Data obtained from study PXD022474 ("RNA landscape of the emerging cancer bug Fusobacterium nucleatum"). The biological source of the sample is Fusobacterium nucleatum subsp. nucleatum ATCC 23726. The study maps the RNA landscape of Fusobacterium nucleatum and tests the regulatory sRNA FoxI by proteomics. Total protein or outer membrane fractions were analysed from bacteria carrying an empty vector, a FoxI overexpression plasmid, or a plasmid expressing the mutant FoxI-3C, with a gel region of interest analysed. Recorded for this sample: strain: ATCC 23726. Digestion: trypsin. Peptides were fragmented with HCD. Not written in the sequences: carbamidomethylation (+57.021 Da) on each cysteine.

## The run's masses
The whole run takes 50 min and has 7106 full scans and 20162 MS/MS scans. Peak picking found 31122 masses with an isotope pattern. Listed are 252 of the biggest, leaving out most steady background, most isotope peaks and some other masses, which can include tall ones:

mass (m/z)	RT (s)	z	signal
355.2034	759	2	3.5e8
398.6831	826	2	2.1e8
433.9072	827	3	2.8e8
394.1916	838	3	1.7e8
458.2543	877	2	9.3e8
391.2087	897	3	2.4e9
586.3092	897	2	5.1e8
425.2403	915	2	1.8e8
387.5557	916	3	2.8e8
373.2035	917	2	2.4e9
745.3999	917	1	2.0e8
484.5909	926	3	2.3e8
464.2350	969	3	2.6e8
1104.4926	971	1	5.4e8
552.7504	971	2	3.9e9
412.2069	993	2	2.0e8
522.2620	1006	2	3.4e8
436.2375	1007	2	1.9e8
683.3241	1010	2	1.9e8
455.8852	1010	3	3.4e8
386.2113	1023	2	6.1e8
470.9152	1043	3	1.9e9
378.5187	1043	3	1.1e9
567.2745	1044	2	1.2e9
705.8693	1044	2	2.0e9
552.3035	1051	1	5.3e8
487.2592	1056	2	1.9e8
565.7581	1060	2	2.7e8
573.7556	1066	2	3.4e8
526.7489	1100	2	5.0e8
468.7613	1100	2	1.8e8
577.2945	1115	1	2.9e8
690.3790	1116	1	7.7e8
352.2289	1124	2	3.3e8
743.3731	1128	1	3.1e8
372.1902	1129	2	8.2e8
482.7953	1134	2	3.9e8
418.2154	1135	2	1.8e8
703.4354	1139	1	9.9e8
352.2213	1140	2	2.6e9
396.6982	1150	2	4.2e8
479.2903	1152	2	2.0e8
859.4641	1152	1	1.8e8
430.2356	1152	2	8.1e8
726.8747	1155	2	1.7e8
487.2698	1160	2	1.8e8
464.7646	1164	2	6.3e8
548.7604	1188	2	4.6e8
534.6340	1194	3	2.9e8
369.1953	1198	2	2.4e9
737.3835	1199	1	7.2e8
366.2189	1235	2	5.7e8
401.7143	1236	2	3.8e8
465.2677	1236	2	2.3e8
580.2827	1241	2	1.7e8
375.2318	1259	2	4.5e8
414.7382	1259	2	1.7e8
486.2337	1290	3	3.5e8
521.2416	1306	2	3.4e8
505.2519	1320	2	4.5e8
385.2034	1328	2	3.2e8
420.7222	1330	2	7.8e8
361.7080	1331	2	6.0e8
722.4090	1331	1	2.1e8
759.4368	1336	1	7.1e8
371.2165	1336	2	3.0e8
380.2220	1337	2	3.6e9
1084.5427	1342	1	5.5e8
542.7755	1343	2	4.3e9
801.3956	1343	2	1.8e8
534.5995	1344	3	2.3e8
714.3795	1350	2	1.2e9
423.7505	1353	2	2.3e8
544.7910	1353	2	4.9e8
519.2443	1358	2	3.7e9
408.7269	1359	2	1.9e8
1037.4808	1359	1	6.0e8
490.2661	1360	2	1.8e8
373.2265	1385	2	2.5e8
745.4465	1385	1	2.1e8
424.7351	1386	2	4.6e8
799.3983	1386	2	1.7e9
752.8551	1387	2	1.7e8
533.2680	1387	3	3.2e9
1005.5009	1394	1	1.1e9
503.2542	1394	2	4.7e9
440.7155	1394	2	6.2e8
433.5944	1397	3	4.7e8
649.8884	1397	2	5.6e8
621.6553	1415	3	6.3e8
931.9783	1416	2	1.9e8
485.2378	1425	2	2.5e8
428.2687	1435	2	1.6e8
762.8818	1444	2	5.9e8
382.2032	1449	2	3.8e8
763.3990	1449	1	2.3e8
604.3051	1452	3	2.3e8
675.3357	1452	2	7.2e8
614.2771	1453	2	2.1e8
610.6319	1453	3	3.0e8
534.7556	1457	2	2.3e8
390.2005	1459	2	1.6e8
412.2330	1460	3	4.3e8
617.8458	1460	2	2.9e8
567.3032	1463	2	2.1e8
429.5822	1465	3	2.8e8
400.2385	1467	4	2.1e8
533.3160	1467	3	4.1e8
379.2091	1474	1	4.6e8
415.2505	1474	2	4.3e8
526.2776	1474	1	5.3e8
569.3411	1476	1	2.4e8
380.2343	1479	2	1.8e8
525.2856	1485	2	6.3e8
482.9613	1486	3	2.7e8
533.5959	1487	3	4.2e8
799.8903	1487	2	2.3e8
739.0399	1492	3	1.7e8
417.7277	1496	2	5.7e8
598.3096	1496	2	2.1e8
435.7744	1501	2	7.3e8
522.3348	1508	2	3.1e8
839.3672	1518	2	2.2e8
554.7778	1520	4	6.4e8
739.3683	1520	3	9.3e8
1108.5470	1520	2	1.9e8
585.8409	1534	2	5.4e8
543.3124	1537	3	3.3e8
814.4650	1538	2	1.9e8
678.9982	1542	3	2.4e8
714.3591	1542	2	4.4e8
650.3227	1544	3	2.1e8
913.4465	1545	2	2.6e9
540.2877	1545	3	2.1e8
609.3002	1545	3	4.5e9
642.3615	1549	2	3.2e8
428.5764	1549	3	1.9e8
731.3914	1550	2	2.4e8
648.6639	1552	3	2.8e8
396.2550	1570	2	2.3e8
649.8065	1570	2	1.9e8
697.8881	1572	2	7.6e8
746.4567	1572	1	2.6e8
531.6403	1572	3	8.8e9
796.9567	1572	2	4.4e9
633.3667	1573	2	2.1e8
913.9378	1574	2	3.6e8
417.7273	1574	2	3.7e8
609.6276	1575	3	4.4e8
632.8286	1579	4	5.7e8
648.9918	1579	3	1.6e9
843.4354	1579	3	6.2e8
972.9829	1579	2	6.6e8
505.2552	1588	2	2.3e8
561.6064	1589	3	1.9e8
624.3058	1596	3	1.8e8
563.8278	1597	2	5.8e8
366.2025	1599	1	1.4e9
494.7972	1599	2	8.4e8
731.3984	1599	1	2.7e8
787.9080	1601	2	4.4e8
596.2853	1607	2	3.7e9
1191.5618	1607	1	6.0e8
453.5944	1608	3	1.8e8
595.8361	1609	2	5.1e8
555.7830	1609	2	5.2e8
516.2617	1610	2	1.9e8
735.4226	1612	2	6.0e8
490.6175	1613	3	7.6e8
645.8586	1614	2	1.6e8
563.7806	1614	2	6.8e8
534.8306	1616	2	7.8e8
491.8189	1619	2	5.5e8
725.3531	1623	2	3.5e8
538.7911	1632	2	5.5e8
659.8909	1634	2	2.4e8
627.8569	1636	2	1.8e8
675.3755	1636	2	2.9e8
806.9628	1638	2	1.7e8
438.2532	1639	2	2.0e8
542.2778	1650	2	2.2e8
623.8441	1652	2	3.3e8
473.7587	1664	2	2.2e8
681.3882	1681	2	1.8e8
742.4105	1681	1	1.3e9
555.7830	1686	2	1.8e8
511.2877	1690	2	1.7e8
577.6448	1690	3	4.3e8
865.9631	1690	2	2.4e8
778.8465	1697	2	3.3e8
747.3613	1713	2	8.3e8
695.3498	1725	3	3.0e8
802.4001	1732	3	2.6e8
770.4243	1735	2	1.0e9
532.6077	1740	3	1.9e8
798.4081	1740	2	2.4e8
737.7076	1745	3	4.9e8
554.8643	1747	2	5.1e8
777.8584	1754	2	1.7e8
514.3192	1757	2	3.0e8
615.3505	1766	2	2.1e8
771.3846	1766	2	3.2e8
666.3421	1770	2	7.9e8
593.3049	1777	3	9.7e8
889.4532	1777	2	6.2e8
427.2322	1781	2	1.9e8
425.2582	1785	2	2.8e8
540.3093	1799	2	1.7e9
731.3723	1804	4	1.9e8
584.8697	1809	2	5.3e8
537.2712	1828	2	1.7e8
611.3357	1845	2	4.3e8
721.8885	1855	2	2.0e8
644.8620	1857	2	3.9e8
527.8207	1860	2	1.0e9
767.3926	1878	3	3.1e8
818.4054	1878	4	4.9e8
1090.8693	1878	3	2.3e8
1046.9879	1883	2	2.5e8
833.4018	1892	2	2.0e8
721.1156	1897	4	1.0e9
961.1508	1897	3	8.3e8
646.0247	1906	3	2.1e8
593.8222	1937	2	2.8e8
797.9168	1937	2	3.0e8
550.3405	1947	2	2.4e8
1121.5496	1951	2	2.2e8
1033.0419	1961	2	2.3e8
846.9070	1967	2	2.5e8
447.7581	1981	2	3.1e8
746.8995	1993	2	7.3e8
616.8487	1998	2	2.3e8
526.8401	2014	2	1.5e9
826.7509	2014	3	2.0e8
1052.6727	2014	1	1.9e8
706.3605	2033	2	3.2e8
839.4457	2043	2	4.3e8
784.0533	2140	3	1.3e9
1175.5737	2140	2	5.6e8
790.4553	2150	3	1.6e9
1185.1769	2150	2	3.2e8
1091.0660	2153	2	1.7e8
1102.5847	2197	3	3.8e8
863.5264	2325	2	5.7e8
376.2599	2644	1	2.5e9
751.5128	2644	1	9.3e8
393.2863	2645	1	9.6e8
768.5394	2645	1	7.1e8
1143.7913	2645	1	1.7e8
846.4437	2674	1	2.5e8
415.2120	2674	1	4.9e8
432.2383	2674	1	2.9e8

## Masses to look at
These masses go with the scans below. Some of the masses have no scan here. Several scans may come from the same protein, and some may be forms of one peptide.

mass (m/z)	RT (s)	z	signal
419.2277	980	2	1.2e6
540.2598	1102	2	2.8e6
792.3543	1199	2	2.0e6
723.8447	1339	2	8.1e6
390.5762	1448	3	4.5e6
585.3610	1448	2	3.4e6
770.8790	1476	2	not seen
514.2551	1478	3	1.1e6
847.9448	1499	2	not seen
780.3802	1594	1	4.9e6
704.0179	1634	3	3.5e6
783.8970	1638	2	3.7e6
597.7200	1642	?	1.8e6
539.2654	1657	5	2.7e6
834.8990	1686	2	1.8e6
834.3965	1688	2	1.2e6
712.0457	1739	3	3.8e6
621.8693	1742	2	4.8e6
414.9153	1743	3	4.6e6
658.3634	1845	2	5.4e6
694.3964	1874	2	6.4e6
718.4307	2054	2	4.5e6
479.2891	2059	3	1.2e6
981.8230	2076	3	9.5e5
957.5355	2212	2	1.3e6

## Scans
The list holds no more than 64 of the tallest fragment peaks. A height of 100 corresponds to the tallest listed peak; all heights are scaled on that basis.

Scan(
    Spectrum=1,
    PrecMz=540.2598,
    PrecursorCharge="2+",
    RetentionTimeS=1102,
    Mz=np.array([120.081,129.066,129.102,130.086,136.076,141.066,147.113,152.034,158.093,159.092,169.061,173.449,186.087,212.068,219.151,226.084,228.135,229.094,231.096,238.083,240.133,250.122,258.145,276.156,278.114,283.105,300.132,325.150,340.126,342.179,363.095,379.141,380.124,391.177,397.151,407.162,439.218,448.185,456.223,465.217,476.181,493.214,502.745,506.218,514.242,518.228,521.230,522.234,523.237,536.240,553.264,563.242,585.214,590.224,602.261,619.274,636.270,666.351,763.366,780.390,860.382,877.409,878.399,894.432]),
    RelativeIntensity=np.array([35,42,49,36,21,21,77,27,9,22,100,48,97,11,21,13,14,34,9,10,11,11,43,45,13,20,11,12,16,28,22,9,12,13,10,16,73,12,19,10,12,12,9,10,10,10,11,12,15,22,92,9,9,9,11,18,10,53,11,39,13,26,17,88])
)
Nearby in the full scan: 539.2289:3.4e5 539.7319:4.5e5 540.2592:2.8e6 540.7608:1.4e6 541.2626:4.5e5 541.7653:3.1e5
Explained peaks: 169.061 (b2-NH3) | 186.087 (b2) | 553.264 (y4) | 894.432 (y7) | 147.113 (y1) | 439.218 (y3) | 666.351 (y5) | 129.102 (y1-H2O) | 276.156 (y2) | 258.145 (y2-H2O) | 780.390 (y6) | 130.086 (y1-NH3) | 229.094 (int. NN) | 342.179 (int. NNL) | 877.409 (y7-NH3) | 536.240 (y4-NH3) | 136.076 (Y immonium) | 283.105 (b3-NH3) | 456.223 (int. NNLN) | 228.135 (int. NL) | 278.114 (int. NY) | 763.366 (y6-NH3) | 300.132 (b3) | 397.151 (b4-NH3) | 502.745 (y8-H2O++) | 158.093 (a2)
Rank 1: GQNNLNYEK
Confidence: 0.99
From: Periplasmic binding protein (HMPREF0397_0129, D5RA94)

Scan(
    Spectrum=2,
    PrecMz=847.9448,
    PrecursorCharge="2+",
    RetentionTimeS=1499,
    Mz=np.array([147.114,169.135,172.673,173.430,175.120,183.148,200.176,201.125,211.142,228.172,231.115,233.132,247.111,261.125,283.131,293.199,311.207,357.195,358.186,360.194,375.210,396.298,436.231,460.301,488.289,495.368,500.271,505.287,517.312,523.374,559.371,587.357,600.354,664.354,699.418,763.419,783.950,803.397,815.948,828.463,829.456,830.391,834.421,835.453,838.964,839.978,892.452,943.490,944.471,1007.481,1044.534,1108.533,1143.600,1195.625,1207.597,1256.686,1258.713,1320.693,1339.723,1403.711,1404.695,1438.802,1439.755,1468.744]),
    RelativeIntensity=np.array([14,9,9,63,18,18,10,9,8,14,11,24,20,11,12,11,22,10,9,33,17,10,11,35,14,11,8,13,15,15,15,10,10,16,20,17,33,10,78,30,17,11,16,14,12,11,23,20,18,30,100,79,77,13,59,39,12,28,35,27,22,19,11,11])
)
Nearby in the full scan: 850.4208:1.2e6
Explained peaks: 1044.534 (y9-CH4SO) | 1108.533 (y9) | 815.948 (prec-CH4SO++) | 1143.600 (y10-CH4SO) | 1207.597 (y10) | 1256.686 (y11-CH4SO) | 360.194 (int. VM[Oxidation]I) | 828.463 (y7-CH4SO) | 1007.481 (y8) | 1320.693 (y11) | 892.452 (y7) | 311.207 (b3-CH4SO) | 943.490 (y8-CH4SO) | 699.418 (y6-CH4SO) | 175.120 (y1) | 763.419 (y6) | 375.210 (b3) | 664.354 (y5) | 517.312 (y4) | 488.289 (b4) | 228.172 (b2) | 200.176 (a2) | 357.195 (b3-H2O) | 587.357 (b5) | 358.186 (b3-NH3) | 211.142 (b2-NH3)
Rank 1: KVM[Oxidation]IVTDEVM[Oxidation]TQLR
Confidence: 0.99
From: Alcohol dehydrogenase, iron-dependent (adh, D5REA9)

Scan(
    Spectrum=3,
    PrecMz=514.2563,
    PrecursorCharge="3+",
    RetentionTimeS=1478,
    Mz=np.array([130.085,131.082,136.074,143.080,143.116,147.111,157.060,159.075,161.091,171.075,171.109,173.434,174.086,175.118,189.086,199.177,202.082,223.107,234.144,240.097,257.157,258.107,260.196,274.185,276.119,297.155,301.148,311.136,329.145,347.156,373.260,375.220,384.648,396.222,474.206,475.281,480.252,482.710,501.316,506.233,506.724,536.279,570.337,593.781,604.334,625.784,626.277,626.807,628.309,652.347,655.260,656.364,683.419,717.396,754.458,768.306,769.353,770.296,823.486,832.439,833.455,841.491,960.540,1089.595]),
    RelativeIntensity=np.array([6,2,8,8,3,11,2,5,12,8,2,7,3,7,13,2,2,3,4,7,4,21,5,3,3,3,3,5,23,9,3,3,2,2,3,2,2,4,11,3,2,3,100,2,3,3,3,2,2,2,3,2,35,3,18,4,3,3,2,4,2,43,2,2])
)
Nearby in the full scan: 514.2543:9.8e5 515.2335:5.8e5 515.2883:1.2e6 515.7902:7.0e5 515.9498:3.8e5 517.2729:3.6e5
Explained peaks: 147.111 (y1) | 136.074 (Y immonium) | 130.085 (y1-NH3) | 234.144 (y2) | 832.439 (y7) | 604.334 (y5) | 536.279 (y9-H2O++) | 174.086 (a2) | 475.281 (y4) | 202.082 (b2) | 960.540 (y8) | 1089.595 (y9)
Rank 1: NSSYEKDIEQLSK
Confidence: 0.90
From: Periplasmic binding protein (HMPREF0397_0129, D5RA94)

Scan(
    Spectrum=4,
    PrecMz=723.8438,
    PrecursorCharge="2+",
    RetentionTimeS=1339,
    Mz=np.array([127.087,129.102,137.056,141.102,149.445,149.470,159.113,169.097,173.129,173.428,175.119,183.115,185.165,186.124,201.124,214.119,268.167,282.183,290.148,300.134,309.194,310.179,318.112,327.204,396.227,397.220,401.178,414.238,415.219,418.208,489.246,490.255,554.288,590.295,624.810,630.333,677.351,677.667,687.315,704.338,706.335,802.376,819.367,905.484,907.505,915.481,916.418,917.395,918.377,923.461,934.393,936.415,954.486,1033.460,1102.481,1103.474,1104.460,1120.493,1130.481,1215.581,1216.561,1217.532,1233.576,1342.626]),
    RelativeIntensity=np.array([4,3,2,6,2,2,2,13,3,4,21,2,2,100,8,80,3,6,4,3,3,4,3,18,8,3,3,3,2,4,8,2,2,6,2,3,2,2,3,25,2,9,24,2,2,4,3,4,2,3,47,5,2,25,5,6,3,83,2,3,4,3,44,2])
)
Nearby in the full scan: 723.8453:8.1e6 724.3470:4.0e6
Explained peaks: 186.124 (a2) | 1120.493 (y10) | 214.119 (b2) | 934.393 (y8) | 1233.576 (y11) | 1033.460 (y9) | 704.338 (y6) | 819.367 (y7) | 175.119 (y1) | 327.204 (b3) | 396.227 (b4-H2O) | 489.246 (y4) | 201.124 (int. IS) | 590.295 (y5) | 1103.474 (y10-NH3) | 1102.481 (y10-H2O) | 418.208 (y3) | 290.148 (y2) | 310.179 (b3-NH3) | 1216.561 (y11-NH3) | 687.315 (y6-NH3) | 414.238 (b4) | 401.178 (y3-NH3) | 173.129 (int. IS-CO) | 309.194 (b3-H2O) | 415.219 (int. ISVD) | 183.115 (int. IS-H2O)
Rank 1: NVISVDDNTAQDR
Confidence: 0.99
From: Periplasmic binding protein (HMPREF0397_0129, D5RA94)

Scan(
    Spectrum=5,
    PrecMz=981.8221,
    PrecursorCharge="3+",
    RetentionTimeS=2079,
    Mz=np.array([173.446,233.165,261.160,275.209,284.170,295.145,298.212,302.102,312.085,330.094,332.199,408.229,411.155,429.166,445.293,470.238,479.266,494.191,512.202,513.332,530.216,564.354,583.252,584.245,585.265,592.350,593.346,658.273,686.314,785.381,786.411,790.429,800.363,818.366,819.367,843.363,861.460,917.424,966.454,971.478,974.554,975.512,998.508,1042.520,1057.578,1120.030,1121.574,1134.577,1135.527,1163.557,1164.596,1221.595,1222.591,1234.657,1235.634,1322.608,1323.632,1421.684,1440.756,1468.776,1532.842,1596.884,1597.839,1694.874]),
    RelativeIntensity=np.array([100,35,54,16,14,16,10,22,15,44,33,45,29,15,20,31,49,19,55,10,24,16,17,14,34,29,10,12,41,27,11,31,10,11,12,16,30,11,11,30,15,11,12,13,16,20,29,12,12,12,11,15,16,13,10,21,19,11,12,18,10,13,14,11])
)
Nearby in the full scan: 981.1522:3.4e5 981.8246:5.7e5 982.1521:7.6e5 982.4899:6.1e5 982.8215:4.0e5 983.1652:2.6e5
Explained peaks: 261.160 (b2) | 479.266 (int. FFIA) | 408.229 (b3) | 686.314 (y6) | 233.165 (a2) | 585.265 (y5) | 332.199 (int. FIA) | 470.238 (y4) | 971.478 (y9) | 592.350 (b5) | 785.381 (y7) | 1322.608 (y12) | 1120.030 (y22++) | 1222.591 (y11 13C) | 564.354 (a5) | 1221.595 (y11) | 284.170 (y2) | 1421.684 (y13) | 298.212 (int. IAI)
Rank 1: IFFIAIPTTSGTGSEVTSYSVVTN[Deamidated]GEHK
Confidence: 0.90
From: Alcohol dehydrogenase, iron-dependent (adh, D5REA9)

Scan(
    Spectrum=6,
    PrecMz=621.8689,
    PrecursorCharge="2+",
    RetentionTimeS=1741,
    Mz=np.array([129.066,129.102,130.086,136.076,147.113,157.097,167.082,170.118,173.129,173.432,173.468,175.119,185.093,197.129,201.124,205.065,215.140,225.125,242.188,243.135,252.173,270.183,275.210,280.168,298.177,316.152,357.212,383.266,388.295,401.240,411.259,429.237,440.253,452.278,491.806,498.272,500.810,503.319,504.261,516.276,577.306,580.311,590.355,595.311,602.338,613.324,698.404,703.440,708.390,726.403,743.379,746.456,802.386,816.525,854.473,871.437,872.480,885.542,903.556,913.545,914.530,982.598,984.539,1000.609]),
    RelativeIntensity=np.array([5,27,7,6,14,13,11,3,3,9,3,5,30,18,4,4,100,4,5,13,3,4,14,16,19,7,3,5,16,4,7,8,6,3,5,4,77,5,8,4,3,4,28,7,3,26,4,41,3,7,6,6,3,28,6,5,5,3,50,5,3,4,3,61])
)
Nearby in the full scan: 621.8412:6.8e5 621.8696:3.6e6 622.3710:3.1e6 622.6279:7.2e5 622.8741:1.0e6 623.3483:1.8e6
Explained peaks: 215.140 (a2) | 500.810 (y9++) | 1000.609 (y9) | 903.556 (y8) | 703.440 (y6) | 185.093 (int. PS) | 816.525 (y7) | 590.355 (y5) | 129.102 (y1-H2O) | 613.324 (int. PSILSD) | 298.177 (int. IPS) | 388.295 (y3) | 280.168 (int. IPS-H2O) | 147.113 (y1) | 275.210 (y2) | 157.097 (int. PS-CO) | 243.135 (b2) | 167.082 (int. PS-H2O) | 429.237 (int. ILSD) | 130.086 (y1-NH3) | 316.152 (int. LSD) | 503.319 (y4) | 491.806 (y9-H2O++) | 242.188 (int. IK) | 225.125 (b2-H2O) | 401.240 (int. SILS) | 982.598 (y9-H2O) | 201.124 (int. SI) | 173.129 (int. SI-CO) | 885.542 (y8-H2O) | 452.278 (y8++)
Rank 1: EIPSILSDIKK
Confidence: 0.99
From: Alcohol dehydrogenase, iron-dependent (adh, D5REA9)

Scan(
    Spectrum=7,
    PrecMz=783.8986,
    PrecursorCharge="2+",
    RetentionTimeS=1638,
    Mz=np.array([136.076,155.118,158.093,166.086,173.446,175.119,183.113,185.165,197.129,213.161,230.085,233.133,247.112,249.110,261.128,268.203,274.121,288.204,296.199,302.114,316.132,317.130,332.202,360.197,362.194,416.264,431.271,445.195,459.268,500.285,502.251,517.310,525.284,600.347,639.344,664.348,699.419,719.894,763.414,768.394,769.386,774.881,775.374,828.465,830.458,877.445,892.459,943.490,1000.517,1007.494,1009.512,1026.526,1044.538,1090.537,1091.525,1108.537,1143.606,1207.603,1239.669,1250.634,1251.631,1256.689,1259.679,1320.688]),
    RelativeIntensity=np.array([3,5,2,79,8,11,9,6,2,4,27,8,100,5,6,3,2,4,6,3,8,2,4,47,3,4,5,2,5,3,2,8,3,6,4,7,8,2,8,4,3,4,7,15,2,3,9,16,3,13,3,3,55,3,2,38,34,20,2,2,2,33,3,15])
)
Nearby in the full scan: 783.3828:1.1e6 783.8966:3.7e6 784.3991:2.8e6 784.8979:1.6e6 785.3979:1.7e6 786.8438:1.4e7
Compared with scan 2, this peptide measures about 128.09 Da lighter. Recurring here: scan 2's y4, y5, y6, y7, y8, y9, y10 and y11. Moved by the same mass: scan 2's b3 to 247.112 (b2 here), b4 to 360.197 (b3 here), b5 to 459.268 (b4 here).
Explained peaks: 247.112 (b2) | 1044.538 (y9-CH4SO) | 360.197 (b3) | 1108.537 (y9) | 1143.606 (y10-CH4SO) | 1256.689 (y11-CH4SO) | 1207.603 (y10) | 943.490 (y8-CH4SO) | 1320.688 (y11) | 828.465 (y7-CH4SO) | 1007.494 (y8) | 175.119 (y1) | 183.113 (b2-CH4SO) | 892.459 (y7) | 233.133 (int. M[Oxidation]I-CO) | 699.419 (y6-CH4SO) | 763.414 (y6) | 517.310 (y4) | 664.348 (y5) | 261.128 (int. M[Oxidation]I) | 296.199 (b3-CH4SO) | 600.347 (y5-CH4SO) | 185.165 (int. IV-CO) | 431.271 (a4) | 459.268 (b4) | 332.202 (a3) | 416.264 (y3) | 288.204 (y2) | 213.161 (int. IV) | 500.285 (y4-NH3) | 445.195 (int. VTDE) | 158.093 (y1-NH3)
Rank 1: VM[Oxidation]IVTDEVM[Oxidation]TQLR
Confidence: 0.99
From: Alcohol dehydrogenase, iron-dependent (adh, D5REA9)

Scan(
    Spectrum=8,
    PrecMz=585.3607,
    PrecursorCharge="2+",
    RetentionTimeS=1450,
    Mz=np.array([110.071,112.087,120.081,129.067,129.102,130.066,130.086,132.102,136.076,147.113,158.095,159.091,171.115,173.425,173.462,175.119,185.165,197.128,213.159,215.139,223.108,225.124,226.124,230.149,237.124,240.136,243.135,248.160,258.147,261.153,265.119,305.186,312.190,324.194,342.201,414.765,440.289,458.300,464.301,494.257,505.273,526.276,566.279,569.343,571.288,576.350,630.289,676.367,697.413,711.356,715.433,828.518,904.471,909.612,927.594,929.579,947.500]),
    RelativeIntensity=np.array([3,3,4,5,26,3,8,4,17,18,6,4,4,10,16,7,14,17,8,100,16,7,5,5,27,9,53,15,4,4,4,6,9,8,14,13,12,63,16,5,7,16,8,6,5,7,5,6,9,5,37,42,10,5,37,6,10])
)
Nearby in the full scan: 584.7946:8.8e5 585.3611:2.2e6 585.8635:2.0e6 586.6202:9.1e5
Explained peaks: 215.139 (a2) | 458.300 (y4) | 243.135 (b2) | 828.518 (y7) | 927.594 (y8) | 715.433 (y6) | 129.102 (y1-H2O) | 147.113 (y1) | 464.301 (y8++) | 248.160 (y2) | 342.201 (b3) | 185.165 (int. IV-CO) | 414.765 (y7++) | 440.289 (y4-H2O) | 240.136 (int. EK-H2O) | 697.413 (y6-H2O) | 312.190 (int. PLT) | 130.086 (y1-NH3) | 324.194 (b3-H2O) | 213.159 (int. IV) | 576.350 (prec-H2O++) | 225.124 (b2-H2O) | 230.149 (y2-H2O) | 258.147 (int. EK)
Rank 1: EIVLEKPLTK
Confidence: 0.99
From: Periplasmic binding protein (HMPREF0397_0129, D5RA94)

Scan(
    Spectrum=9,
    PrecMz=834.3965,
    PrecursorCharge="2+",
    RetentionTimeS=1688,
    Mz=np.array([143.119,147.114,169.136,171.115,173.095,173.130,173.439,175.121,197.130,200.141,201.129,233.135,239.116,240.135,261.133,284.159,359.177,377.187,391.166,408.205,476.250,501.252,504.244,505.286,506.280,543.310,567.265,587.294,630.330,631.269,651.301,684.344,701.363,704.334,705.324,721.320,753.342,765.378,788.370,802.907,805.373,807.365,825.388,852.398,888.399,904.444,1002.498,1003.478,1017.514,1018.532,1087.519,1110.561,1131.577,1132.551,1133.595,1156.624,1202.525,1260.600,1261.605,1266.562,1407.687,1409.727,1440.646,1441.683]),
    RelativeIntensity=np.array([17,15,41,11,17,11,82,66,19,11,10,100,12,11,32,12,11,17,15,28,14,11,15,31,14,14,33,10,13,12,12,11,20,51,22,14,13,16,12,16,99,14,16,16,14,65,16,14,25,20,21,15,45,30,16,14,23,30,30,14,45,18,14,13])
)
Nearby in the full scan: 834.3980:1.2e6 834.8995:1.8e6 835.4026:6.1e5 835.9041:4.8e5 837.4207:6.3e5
Explained peaks: 233.135 (a2) | 805.373 (y6) | 175.121 (y1) | 904.444 (y7) | 704.334 (y11++) | 1131.577 (y9) | 1407.687 (y11) | 567.265 (y4) | 261.133 (b2) | 1261.605 (y10 13C) | 1260.600 (y10) | 408.205 (b3) | 1017.514 (y8) | 197.130 (b2-CH4SO) | 825.388 (prec-H2O++) | 391.166 (int. FEN) | 651.301 (b5) | 501.252 (int. VTHY) | 587.294 (b5-CH4SO)
Rank 1: M[Oxidation]IFENLVTHYNDR
Confidence: 0.99
From: Alcohol dehydrogenase, iron-dependent (adh, D5REA9)

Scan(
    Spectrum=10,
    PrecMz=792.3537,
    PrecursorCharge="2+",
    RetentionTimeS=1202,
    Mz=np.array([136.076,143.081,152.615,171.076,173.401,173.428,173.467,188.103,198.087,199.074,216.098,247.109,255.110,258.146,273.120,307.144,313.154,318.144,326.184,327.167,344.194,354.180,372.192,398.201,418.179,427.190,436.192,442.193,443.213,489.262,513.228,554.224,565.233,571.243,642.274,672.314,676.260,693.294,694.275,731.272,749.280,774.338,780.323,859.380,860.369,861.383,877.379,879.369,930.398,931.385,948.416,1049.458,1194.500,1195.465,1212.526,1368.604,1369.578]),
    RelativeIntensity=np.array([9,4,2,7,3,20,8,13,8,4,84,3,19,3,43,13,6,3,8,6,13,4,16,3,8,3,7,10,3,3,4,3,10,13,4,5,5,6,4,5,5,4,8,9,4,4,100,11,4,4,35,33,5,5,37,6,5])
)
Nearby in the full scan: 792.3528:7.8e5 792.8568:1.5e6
Explained peaks: 877.379 (y7) | 216.098 (b2) | 273.120 (b3) | 1212.526 (y10) | 948.416 (y8) | 1049.458 (y9) | 255.110 (b3-H2O) | 372.192 (b4) | 188.103 (a2) | 307.144 (y2) | 344.194 (a4) | 442.193 (int. PSQE) | 565.233 (y4) | 136.076 (Y immonium) | 780.323 (y6) | 198.087 (b2-H2O) | 418.179 (y3-H2O) | 436.192 (y3) | 693.294 (y5) | 313.154 (int. PSQ) | 1368.604 (y12) | 676.260 (y5-NH3) | 731.272 (int. PSQEEC) | 1194.500 (y10-H2O) | 199.074 (b2-NH3) | 931.385 (y8-NH3) | 930.398 (y8-H2O) | 354.180 (b4-H2O) | 258.146 (int. TGV)
Rank 1: NTGVYTAPSQEECK
Confidence: 0.99
From: Periplasmic binding protein (HMPREF0397_0129, D5RA94)

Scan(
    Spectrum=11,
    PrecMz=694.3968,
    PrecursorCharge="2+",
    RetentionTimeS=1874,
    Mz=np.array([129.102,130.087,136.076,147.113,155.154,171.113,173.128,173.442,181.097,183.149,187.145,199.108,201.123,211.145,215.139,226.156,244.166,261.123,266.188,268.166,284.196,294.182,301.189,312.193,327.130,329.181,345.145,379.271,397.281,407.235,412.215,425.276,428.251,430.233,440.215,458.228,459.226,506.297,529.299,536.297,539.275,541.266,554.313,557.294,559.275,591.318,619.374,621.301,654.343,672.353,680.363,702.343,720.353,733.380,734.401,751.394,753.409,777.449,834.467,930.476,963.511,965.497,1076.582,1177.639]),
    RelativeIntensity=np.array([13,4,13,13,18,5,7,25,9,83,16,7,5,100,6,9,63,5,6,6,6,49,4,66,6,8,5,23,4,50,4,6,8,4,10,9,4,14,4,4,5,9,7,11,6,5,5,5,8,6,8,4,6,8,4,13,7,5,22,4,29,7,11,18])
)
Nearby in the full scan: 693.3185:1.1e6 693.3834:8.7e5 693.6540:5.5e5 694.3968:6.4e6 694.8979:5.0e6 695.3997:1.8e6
Explained peaks: no assignments
Rank 1: no confident match

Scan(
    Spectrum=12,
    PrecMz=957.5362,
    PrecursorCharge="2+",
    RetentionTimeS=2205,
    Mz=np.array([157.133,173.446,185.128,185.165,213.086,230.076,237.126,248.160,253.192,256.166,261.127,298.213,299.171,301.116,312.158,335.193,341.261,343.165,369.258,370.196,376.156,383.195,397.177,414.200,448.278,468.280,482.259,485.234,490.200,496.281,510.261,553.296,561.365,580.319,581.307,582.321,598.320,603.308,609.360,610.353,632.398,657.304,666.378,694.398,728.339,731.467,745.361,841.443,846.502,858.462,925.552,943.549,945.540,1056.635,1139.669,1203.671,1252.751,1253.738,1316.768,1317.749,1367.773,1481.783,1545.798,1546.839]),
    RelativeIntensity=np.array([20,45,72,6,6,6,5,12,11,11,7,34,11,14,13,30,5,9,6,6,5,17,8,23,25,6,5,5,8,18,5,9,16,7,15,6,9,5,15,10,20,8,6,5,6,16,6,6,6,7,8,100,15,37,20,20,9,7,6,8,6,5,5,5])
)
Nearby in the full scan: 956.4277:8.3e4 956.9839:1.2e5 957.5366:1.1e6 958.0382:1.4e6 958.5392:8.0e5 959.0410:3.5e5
Explained peaks: 943.549 (y9) | 185.128 (b2) | 1056.635 (y10) | 298.213 (b3) | 335.193 (y3) | 448.278 (y4) | 414.200 (int. LAND) | 1203.671 (y11) | 157.133 (a2) | 632.398 (y6) | 1139.669 (y11-CH4SO) | 496.281 (int. PDVAL) | 383.195 (int. PDVA) | 731.467 (y7) | 561.365 (y5) | 609.360 (int. PDVALL) | 301.116 (int. AND) | 312.158 (int. PDV) | 248.160 (y2) | 256.166 (int. ALA) | 299.171 (int. LAN) | 598.320 (b6) | 1252.751 (y12-CH4SO) | 490.200 (int. NDLM[Oxidation]) | 261.127 (int. LM[Oxidation]) | 580.319 (b6-H2O) | 1367.773 (y13-CH4SO) | 213.086 (int. PD) | 846.502 (y8) | 230.076 (int. ND) | 1316.768 (y12) | 376.156 (int. DLM[Oxidation])
Rank 1: IALANDLM[Oxidation]LPDVALLSTK
Confidence: 0.99
From: Alcohol dehydrogenase, iron-dependent (adh, D5REA9)

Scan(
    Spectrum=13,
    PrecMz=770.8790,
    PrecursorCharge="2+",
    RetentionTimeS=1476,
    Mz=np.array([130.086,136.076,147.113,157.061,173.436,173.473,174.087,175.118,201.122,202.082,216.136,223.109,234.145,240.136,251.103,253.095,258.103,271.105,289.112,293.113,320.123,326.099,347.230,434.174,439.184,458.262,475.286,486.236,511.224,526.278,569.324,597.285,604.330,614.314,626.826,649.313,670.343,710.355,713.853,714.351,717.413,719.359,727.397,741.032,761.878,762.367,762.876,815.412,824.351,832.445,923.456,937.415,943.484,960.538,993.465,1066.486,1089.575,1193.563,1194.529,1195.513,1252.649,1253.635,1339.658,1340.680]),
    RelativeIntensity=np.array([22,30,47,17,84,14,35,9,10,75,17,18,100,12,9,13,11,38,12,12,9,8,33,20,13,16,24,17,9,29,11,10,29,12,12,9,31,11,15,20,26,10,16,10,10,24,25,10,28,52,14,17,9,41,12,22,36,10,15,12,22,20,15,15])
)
The same neutral mass as scan 3, in a different charge state and at about the same time. The peaks in common include that scan's b2, y1, y2, y4, y5, y7, y8 and y9.
Explained peaks: 234.145 (y2) | 202.082 (b2) | 832.445 (y7) | 147.113 (y1) | 960.538 (y8) | 271.105 (b3-H2O) | 1089.575 (y9) | 174.087 (a2) | 347.230 (y3) | 670.343 (y11++) | 136.076 (Y immonium) | 604.330 (y5) | 824.351 (b7) | 717.413 (y6) | 475.286 (y4) | 762.367 (prec-NH3++) | 130.086 (y1-NH3) | 1066.486 (b9) | 1252.649 (y10) | 714.351 (y12++ 13C) | 434.174 (b4-H2O) | 223.109 (int. SY-CO) | 937.415 (b8) | 216.136 (y2-H2O) | 458.262 (y4-NH3) | 1194.529 (b10) | 713.853 (y12++) | 1339.658 (y11) | 626.826 (y10++) | 289.112 (b3) | 293.113 (int. YE) | 815.412 (y7-NH3) | 761.878 (prec-H2O++) | 201.122 (int. LS) | 251.103 (int. SY)
Rank 1: NSSYEKDIEQLSK
Confidence: 0.99
From: Periplasmic binding protein (HMPREF0397_0129, D5RA94)

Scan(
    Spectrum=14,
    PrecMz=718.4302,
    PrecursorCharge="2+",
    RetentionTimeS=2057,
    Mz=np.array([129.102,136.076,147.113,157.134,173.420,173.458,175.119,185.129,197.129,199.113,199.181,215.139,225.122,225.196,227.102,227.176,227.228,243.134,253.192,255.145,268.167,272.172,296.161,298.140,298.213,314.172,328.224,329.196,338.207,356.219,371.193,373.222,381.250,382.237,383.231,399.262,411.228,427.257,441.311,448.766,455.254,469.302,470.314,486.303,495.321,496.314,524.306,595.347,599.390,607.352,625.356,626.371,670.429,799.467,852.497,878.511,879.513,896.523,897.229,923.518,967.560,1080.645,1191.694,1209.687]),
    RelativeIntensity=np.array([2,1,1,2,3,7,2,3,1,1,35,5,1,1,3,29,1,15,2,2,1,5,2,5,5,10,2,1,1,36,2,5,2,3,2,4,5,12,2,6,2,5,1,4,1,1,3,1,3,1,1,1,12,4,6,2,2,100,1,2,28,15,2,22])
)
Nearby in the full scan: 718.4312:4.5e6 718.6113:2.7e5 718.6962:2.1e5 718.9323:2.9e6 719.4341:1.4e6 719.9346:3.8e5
Explained peaks: 896.523 (y8) | 356.219 (b3) | 199.181 (a2) | 227.176 (b2) | 967.560 (y9) | 1209.687 (y11) | 243.134 (int. IE) | 1080.645 (y10) | 427.257 (int. IELA) | 670.429 (y6) | 314.172 (int. ELA) | 448.766 (y8++) | 469.302 (b4) | 298.213 (int. ALI) | 215.139 (int. IT) | 411.228 (int. ELAP) | 373.222 (y3) | 272.172 (y2) | 298.140 (int. APE) | 799.467 (y7) | 399.262 (int. ALIT) | 486.303 (y4) | 599.390 (y5) | 185.129 (int. LA) | 524.306 (int. PEALI) | 227.102 (int. PE) | 328.224 (a3) | 296.161 (int. ELA-H2O) | 175.119 (y1) | 255.145 (y2-NH3) | 441.311 (a4) | 878.511 (y8-H2O) | 157.134 (int. LA-CO) | 225.122 (int. IE-H2O) | 625.356 (int. PEALIT) | 197.129 (int. IT-H2O) | 338.207 (b3-H2O)
Rank 1: IIELAPEALITPR
Confidence: 0.99
From: Periplasmic binding protein (HMPREF0397_0129, D5RA94)

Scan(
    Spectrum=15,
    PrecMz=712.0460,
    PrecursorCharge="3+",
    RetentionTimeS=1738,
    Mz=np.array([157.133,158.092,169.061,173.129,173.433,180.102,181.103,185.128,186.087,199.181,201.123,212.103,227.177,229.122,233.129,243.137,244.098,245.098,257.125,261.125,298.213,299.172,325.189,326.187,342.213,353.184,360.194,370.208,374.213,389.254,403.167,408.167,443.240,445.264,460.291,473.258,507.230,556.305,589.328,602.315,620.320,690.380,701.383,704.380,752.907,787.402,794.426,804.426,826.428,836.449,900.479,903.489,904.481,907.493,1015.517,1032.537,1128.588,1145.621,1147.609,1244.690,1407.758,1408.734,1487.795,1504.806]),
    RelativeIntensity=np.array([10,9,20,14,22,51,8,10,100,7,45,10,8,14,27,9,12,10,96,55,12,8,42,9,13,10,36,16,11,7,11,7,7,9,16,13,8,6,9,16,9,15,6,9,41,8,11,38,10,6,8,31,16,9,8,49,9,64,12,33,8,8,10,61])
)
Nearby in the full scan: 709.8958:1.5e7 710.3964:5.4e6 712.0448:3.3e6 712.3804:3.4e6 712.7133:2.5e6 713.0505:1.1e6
Explained peaks: 186.087 (b2) | 257.125 (b3) | 1145.621 (y10) | 1504.806 (y13) | 261.125 (int. PY) | 1032.537 (y9) | 752.907 (y13++) | 804.426 (y7) | 360.194 (int. PYV) | 1244.690 (y11) | 903.489 (y8) | 233.129 (int. PY-CO) | 169.061 (b2-NH3) | 460.291 (y4) | 370.208 (b4) | 690.380 (y6) | 342.213 (a4) | 298.213 (int. AII) | 374.213 (int. IIM[Oxidation]) | 794.426 (y14-CH4SO++) | 185.128 (int. AI) | 157.133 (int. AI-CO) | 826.428 (y14++) | 245.098 (int. M[Oxidation]P) | 1487.795 (y13-NH3) | 353.184 (b4-NH3) | 243.137 (int. IE) | 158.092 (a2) | 704.380 (y12++) | 1128.588 (y10-NH3) | 589.328 (y5) | 787.402 (y7-NH3) | 1015.517 (y9-NH3) | 299.172 (int. NAI) | 507.230 (int. M[Oxidation]PYV) | 1407.758 (y12) | 227.177 (int. II) | 199.181 (int. II-CO) | 389.254 (y3) | 443.240 (y8-H2O++)
Rank 1: ANAIIM[Oxidation]PYVIEVNTEANKK
Confidence: 0.99
From: Alcohol dehydrogenase, iron-dependent (adh, D5REA9)

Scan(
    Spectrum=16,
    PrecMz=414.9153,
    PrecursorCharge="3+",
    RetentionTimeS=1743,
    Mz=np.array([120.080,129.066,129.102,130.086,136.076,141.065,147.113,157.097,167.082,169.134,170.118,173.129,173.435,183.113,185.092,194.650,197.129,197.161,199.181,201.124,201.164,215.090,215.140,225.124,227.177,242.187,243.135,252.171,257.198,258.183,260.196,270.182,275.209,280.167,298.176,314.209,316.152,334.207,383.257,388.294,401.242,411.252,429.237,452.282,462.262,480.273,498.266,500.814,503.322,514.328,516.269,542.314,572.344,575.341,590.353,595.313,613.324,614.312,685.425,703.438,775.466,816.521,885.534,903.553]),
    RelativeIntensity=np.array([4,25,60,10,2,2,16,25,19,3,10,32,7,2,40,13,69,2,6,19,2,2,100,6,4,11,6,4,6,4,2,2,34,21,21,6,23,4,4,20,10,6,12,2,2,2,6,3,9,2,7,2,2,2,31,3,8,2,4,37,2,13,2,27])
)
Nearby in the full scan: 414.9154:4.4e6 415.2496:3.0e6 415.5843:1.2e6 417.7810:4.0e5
Same neutral mass as scan 6, at another charge and at about the same time. The peaks in common include that scan's y3, y4, y5, y6, y7, y8, y8++ and y9++.
Explained peaks: 215.140 (a2) | 129.102 (y1-H2O) | 185.092 (int. PS) | 703.438 (y6) | 275.209 (y2) | 173.129 (int. SI-CO) | 590.353 (y5) | 903.553 (y8) | 157.097 (int. PS-CO) | 316.152 (int. LSD) | 298.176 (int. IPS) | 280.167 (int. IPS-H2O) | 388.294 (y3) | 167.082 (int. PS-H2O) | 201.124 (int. SI) | 147.113 (y1) | 816.521 (y7) | 194.650 (y3++) | 429.237 (int. ILSD) | 242.187 (int. IK) | 401.242 (int. SILS) | 130.086 (y1-NH3) | 503.322 (y4) | 613.324 (int. PSILSD) | 257.198 (y2-H2O) | 243.135 (b2) | 225.124 (b2-H2O) | 199.181 (int. IL-CO) | 314.209 (int. SIL) | 258.183 (y2-NH3) | 227.177 (int. IL) | 685.425 (y6-H2O) | 334.207 (y9+++) | 500.814 (y9++) | 572.344 (y5-H2O) | 183.113 (int. SI-H2O) | 452.282 (y8++)
Rank 1: EIPSILSDIKK
Confidence: 0.99
From: Alcohol dehydrogenase, iron-dependent (adh, D5REA9)

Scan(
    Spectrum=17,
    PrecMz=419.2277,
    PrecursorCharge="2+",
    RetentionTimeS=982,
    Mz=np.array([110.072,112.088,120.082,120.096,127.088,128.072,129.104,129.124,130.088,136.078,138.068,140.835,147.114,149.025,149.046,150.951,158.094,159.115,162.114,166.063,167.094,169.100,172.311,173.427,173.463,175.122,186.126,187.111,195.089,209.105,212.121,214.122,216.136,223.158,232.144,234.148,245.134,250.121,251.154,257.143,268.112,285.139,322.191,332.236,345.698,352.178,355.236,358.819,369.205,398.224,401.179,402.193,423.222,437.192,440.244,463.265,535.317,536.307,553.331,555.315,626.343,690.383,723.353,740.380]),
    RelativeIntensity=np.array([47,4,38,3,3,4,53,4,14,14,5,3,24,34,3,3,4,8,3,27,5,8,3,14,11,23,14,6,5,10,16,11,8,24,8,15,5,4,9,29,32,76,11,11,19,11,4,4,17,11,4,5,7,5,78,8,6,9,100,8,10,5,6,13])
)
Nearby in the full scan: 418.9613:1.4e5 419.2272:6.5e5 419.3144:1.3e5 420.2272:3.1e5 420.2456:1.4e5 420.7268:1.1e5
Explained peaks: 553.331 (y5) | 440.244 (y4) | 285.139 (b2) | 110.072 (H immonium) | 120.082 (F immonium) | 257.143 (a2) | 223.158 (int. HI-CO) | 175.122 (y1) | 345.698 (y6++) | 369.205 (y3) | 398.224 (b3) | 352.178 (y3-NH3) | 322.191 (int. HIA) | 209.105 (int. AH) | 251.154 (int. HI) | 536.307 (y5-NH3) | 232.144 (y2) | 423.222 (y4-NH3) | 690.383 (y6) | 112.088 (R-NH3 immonium) | 158.094 (y1-NH3)
Rank 1: FHIAHGR
Confidence: 0.99
From: Alcohol dehydrogenase, iron-dependent (adh, D5REA9)

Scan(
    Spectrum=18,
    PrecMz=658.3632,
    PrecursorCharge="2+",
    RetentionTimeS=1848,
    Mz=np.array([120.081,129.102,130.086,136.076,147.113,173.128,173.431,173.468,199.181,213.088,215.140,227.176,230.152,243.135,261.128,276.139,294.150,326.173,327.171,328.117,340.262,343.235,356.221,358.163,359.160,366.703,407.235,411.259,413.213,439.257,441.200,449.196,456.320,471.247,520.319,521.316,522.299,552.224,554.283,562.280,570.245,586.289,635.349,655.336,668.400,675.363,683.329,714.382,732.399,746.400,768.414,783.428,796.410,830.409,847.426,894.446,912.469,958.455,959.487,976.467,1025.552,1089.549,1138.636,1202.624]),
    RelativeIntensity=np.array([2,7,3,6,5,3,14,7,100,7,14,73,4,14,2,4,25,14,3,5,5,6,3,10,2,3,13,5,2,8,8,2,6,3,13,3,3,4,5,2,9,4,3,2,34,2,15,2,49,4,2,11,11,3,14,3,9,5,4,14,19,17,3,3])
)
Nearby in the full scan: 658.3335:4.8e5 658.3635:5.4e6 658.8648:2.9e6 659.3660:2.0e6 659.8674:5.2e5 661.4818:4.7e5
Explained peaks: 199.181 (a2) | 227.176 (b2) | 732.399 (y6) | 668.400 (y6-CH4SO) | 294.150 (y2) | 1025.552 (y9-CH4SO) | 1089.549 (y9) | 243.135 (int. LE) | 976.467 (y8) | 326.173 (int. PDL) | 847.426 (y7) | 215.140 (int. LE-CO) | 407.235 (y3) | 520.319 (y4) | 783.428 (y7-CH4SO) | 796.410 (b7) | 358.163 (int. LED) | 912.469 (y8-CH4SO) | 441.200 (int. DPDL) | 439.257 (int. PDLI) | 129.102 (y1-H2O) | 213.088 (int. DP) | 456.320 (y4-CH4SO) | 343.235 (y3-CH4SO) | 340.262 (b3) | 147.113 (y1) | 328.117 (int. DPD) | 958.455 (y8-H2O) | 586.289 (int. PDLIM[Oxidation]) | 230.152 (y2-CH4SO) | 276.139 (y2-H2O) | 471.247 (int. LLED) | 635.349 (y5) | 366.703 (y6++) | 356.221 (int. LLE) | 130.086 (y1-NH3) | 1138.636 (y10-CH4SO) | 830.409 (y7-NH3) | 768.414 (a7) | 261.128 (int. IM[Oxidation]) | 714.382 (y6-H2O)
Rank 1: ILLEDPDLIM[Oxidation]K
Confidence: 0.99
From: Periplasmic binding protein (HMPREF0397_0129, D5RA94)

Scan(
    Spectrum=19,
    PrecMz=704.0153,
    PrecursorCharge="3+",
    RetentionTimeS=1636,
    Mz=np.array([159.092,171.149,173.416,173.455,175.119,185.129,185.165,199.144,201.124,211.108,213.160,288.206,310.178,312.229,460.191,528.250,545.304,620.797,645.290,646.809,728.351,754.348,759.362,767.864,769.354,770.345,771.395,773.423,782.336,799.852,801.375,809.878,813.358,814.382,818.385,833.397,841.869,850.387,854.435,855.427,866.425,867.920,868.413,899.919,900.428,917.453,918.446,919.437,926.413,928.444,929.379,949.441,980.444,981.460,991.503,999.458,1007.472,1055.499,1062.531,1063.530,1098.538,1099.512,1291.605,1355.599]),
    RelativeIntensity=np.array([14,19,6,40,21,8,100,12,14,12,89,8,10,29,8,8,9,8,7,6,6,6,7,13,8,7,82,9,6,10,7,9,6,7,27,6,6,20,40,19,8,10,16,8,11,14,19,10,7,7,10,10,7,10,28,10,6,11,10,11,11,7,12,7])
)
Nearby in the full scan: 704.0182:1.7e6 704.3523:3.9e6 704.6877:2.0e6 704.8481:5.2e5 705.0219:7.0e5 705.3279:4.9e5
Explained peaks: 185.165 (a2) | 213.160 (b2) | 771.395 (y6) | 854.435 (y7-CH4SO) | 312.229 (b3) | 175.119 (y1) | 850.387 (y14++) | 171.149 (int. VV-CO) | 918.446 (y7) | 917.453 (y16-CH4SO++) | 201.124 (int. VT) | 159.092 (W immonium) | 199.144 (int. VV) | 1291.605 (y11-CH4SO) | 900.428 (y7-H2O) | 1055.499 (y8) | 1063.530 (y9-CH4SO 13C) | 949.441 (y16++) | 1062.531 (y9-CH4SO) | 799.852 (y13++) | 545.304 (y4) | 528.250 (y8++) | 899.919 (y15++) | 620.797 (y10++) | 1355.599 (y11) | 841.869 (y14-NH3++)
Rank 1: VIVVTGWDNAHM[Oxidation]PEQIER
Confidence: 0.99
From: Periplasmic binding protein (HMPREF0397_0129, D5RA94)

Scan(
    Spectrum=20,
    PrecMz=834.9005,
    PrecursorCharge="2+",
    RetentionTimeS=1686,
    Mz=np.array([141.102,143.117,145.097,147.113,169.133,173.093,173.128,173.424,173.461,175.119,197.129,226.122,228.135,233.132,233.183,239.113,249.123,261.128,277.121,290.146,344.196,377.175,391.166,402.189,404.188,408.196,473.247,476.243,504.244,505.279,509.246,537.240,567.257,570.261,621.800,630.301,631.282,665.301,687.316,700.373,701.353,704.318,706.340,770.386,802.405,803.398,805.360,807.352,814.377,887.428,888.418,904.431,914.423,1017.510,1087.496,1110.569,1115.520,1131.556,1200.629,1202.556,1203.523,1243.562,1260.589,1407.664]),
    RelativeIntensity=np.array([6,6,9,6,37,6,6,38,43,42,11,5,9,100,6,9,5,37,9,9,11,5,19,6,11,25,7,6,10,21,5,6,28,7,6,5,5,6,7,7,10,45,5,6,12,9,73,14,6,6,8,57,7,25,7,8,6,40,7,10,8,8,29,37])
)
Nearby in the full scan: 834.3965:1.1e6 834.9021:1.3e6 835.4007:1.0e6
Explained peaks: 233.132 (a2) | 805.360 (y6) | 904.431 (y7) | 704.318 (y5) | 175.119 (y1) | 1131.556 (y9) | 261.128 (b2) | 1407.664 (y11) | 1260.589 (y10) | 567.257 (y4) | 408.196 (b3) | 1017.510 (y8) | 404.188 (y3) | 197.129 (b2-CH4SO) | 344.196 (b3-CH4SO) | 504.244 (int. IFEN) | 228.135 (int. NL) | 277.121 (int. FE) | 239.113 (int. TH) | 290.146 (y2) | 1243.562 (y10-NH3) | 537.240 (b4) | 621.800 (y10-H2O++) | 509.246 (a4) | 249.123 (int. FE-CO)
Rank 1: M[Oxidation]IFENLVTHYNDR via the M+1 peak
Confidence: 0.99
From: Alcohol dehydrogenase, iron-dependent (adh, D5REA9)

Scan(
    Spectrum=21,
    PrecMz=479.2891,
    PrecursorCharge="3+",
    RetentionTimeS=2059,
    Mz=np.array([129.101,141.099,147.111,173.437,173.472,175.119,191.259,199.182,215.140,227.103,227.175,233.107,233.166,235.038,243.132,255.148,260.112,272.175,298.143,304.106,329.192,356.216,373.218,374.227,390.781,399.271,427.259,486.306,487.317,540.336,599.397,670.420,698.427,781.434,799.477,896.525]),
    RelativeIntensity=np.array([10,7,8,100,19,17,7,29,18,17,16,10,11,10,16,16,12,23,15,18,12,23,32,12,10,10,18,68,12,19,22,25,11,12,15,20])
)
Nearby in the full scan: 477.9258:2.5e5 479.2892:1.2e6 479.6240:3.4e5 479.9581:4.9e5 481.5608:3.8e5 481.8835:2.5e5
The same neutral mass as scan 14, in a different charge state and at about the same time. The peaks in common include that scan's y1, y2, y3, y4, y5, y6, y7 and y8.
Explained peaks: 486.306 (y4) | 373.218 (y3) | 199.182 (a2) | 670.420 (y6) | 356.216 (b3) | 272.175 (y2) | 599.397 (y5) | 896.525 (y8) | 540.336 (b5) | 427.259 (int. IELA) | 215.140 (int. IT) | 227.103 (int. PE) | 175.119 (y1) | 255.148 (y2-NH3) | 227.175 (b2) | 243.132 (int. IE) | 799.477 (y7)
Rank 1: IIELAPEALITPR
Confidence: 0.99
From: Periplasmic binding protein (HMPREF0397_0129, D5RA94)

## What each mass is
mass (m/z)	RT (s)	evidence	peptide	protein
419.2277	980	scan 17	FHIAHGR	adh
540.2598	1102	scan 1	GQNNLNYEK	Periplasmic binding protein (D5RA94)
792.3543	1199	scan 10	NTGVYTAPSQEECK	Periplasmic binding protein (D5RA94)
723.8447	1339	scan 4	NVISVDDNTAQDR	Periplasmic binding protein (D5RA94)
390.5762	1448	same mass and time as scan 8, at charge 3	EIVLEKPLTK	Periplasmic binding protein (D5RA94)
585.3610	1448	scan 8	EIVLEKPLTK	Periplasmic binding protein (D5RA94)
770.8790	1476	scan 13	NSSYEKDIEQLSK	Periplasmic binding protein (D5RA94)
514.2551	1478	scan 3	NSSYEKDIEQLSK	Periplasmic binding protein (D5RA94)
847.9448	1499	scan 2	KVM[Oxidation]IVTDEVM[Oxidation]TQLR	adh
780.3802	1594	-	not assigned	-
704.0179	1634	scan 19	VIVVTGWDNAHM[Oxidation]PEQIER	Periplasmic binding protein (D5RA94)
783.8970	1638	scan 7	VM[Oxidation]IVTDEVM[Oxidation]TQLR	adh
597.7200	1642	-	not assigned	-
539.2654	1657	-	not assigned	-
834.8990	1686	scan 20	M[Oxidation]IFENLVTHYNDR via the M+1 peak	adh
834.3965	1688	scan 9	M[Oxidation]IFENLVTHYNDR	adh
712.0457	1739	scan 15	ANAIIM[Oxidation]PYVIEVNTEANKK	adh
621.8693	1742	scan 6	EIPSILSDIKK	adh
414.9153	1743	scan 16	EIPSILSDIKK	adh
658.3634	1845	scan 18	ILLEDPDLIM[Oxidation]K	Periplasmic binding protein (D5RA94)
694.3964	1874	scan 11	not assigned	-
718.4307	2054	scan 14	IIELAPEALITPR	Periplasmic binding protein (D5RA94)
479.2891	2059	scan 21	IIELAPEALITPR	Periplasmic binding protein (D5RA94)
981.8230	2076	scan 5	IFFIAIPTTSGTGSEVTSYSVVTN[Deamidated]GEHK	adh
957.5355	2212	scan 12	IALANDLM[Oxidation]LPDVALLSTK	adh

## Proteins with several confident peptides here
- Scans 1, 3, 4, 8, 10, 13, 14, 18, 19 and 21: 8 peptides of Periplasmic binding protein (HMPREF0397_0129, D5RA94). These scans cover residues 33-42, 62-74, 89-123, 128-145, 231-241 and 250-263 of its 344 residues.
- Scans 2, 5, 6, 7, 9, 12, 15, 16, 17 and 20: 8 peptides of Alcohol dehydrogenase, iron-dependent (adh, D5REA9). These scans cover residues 27-40, 118-163, 207-219, 258-283 and 335-345 of its 372 residues.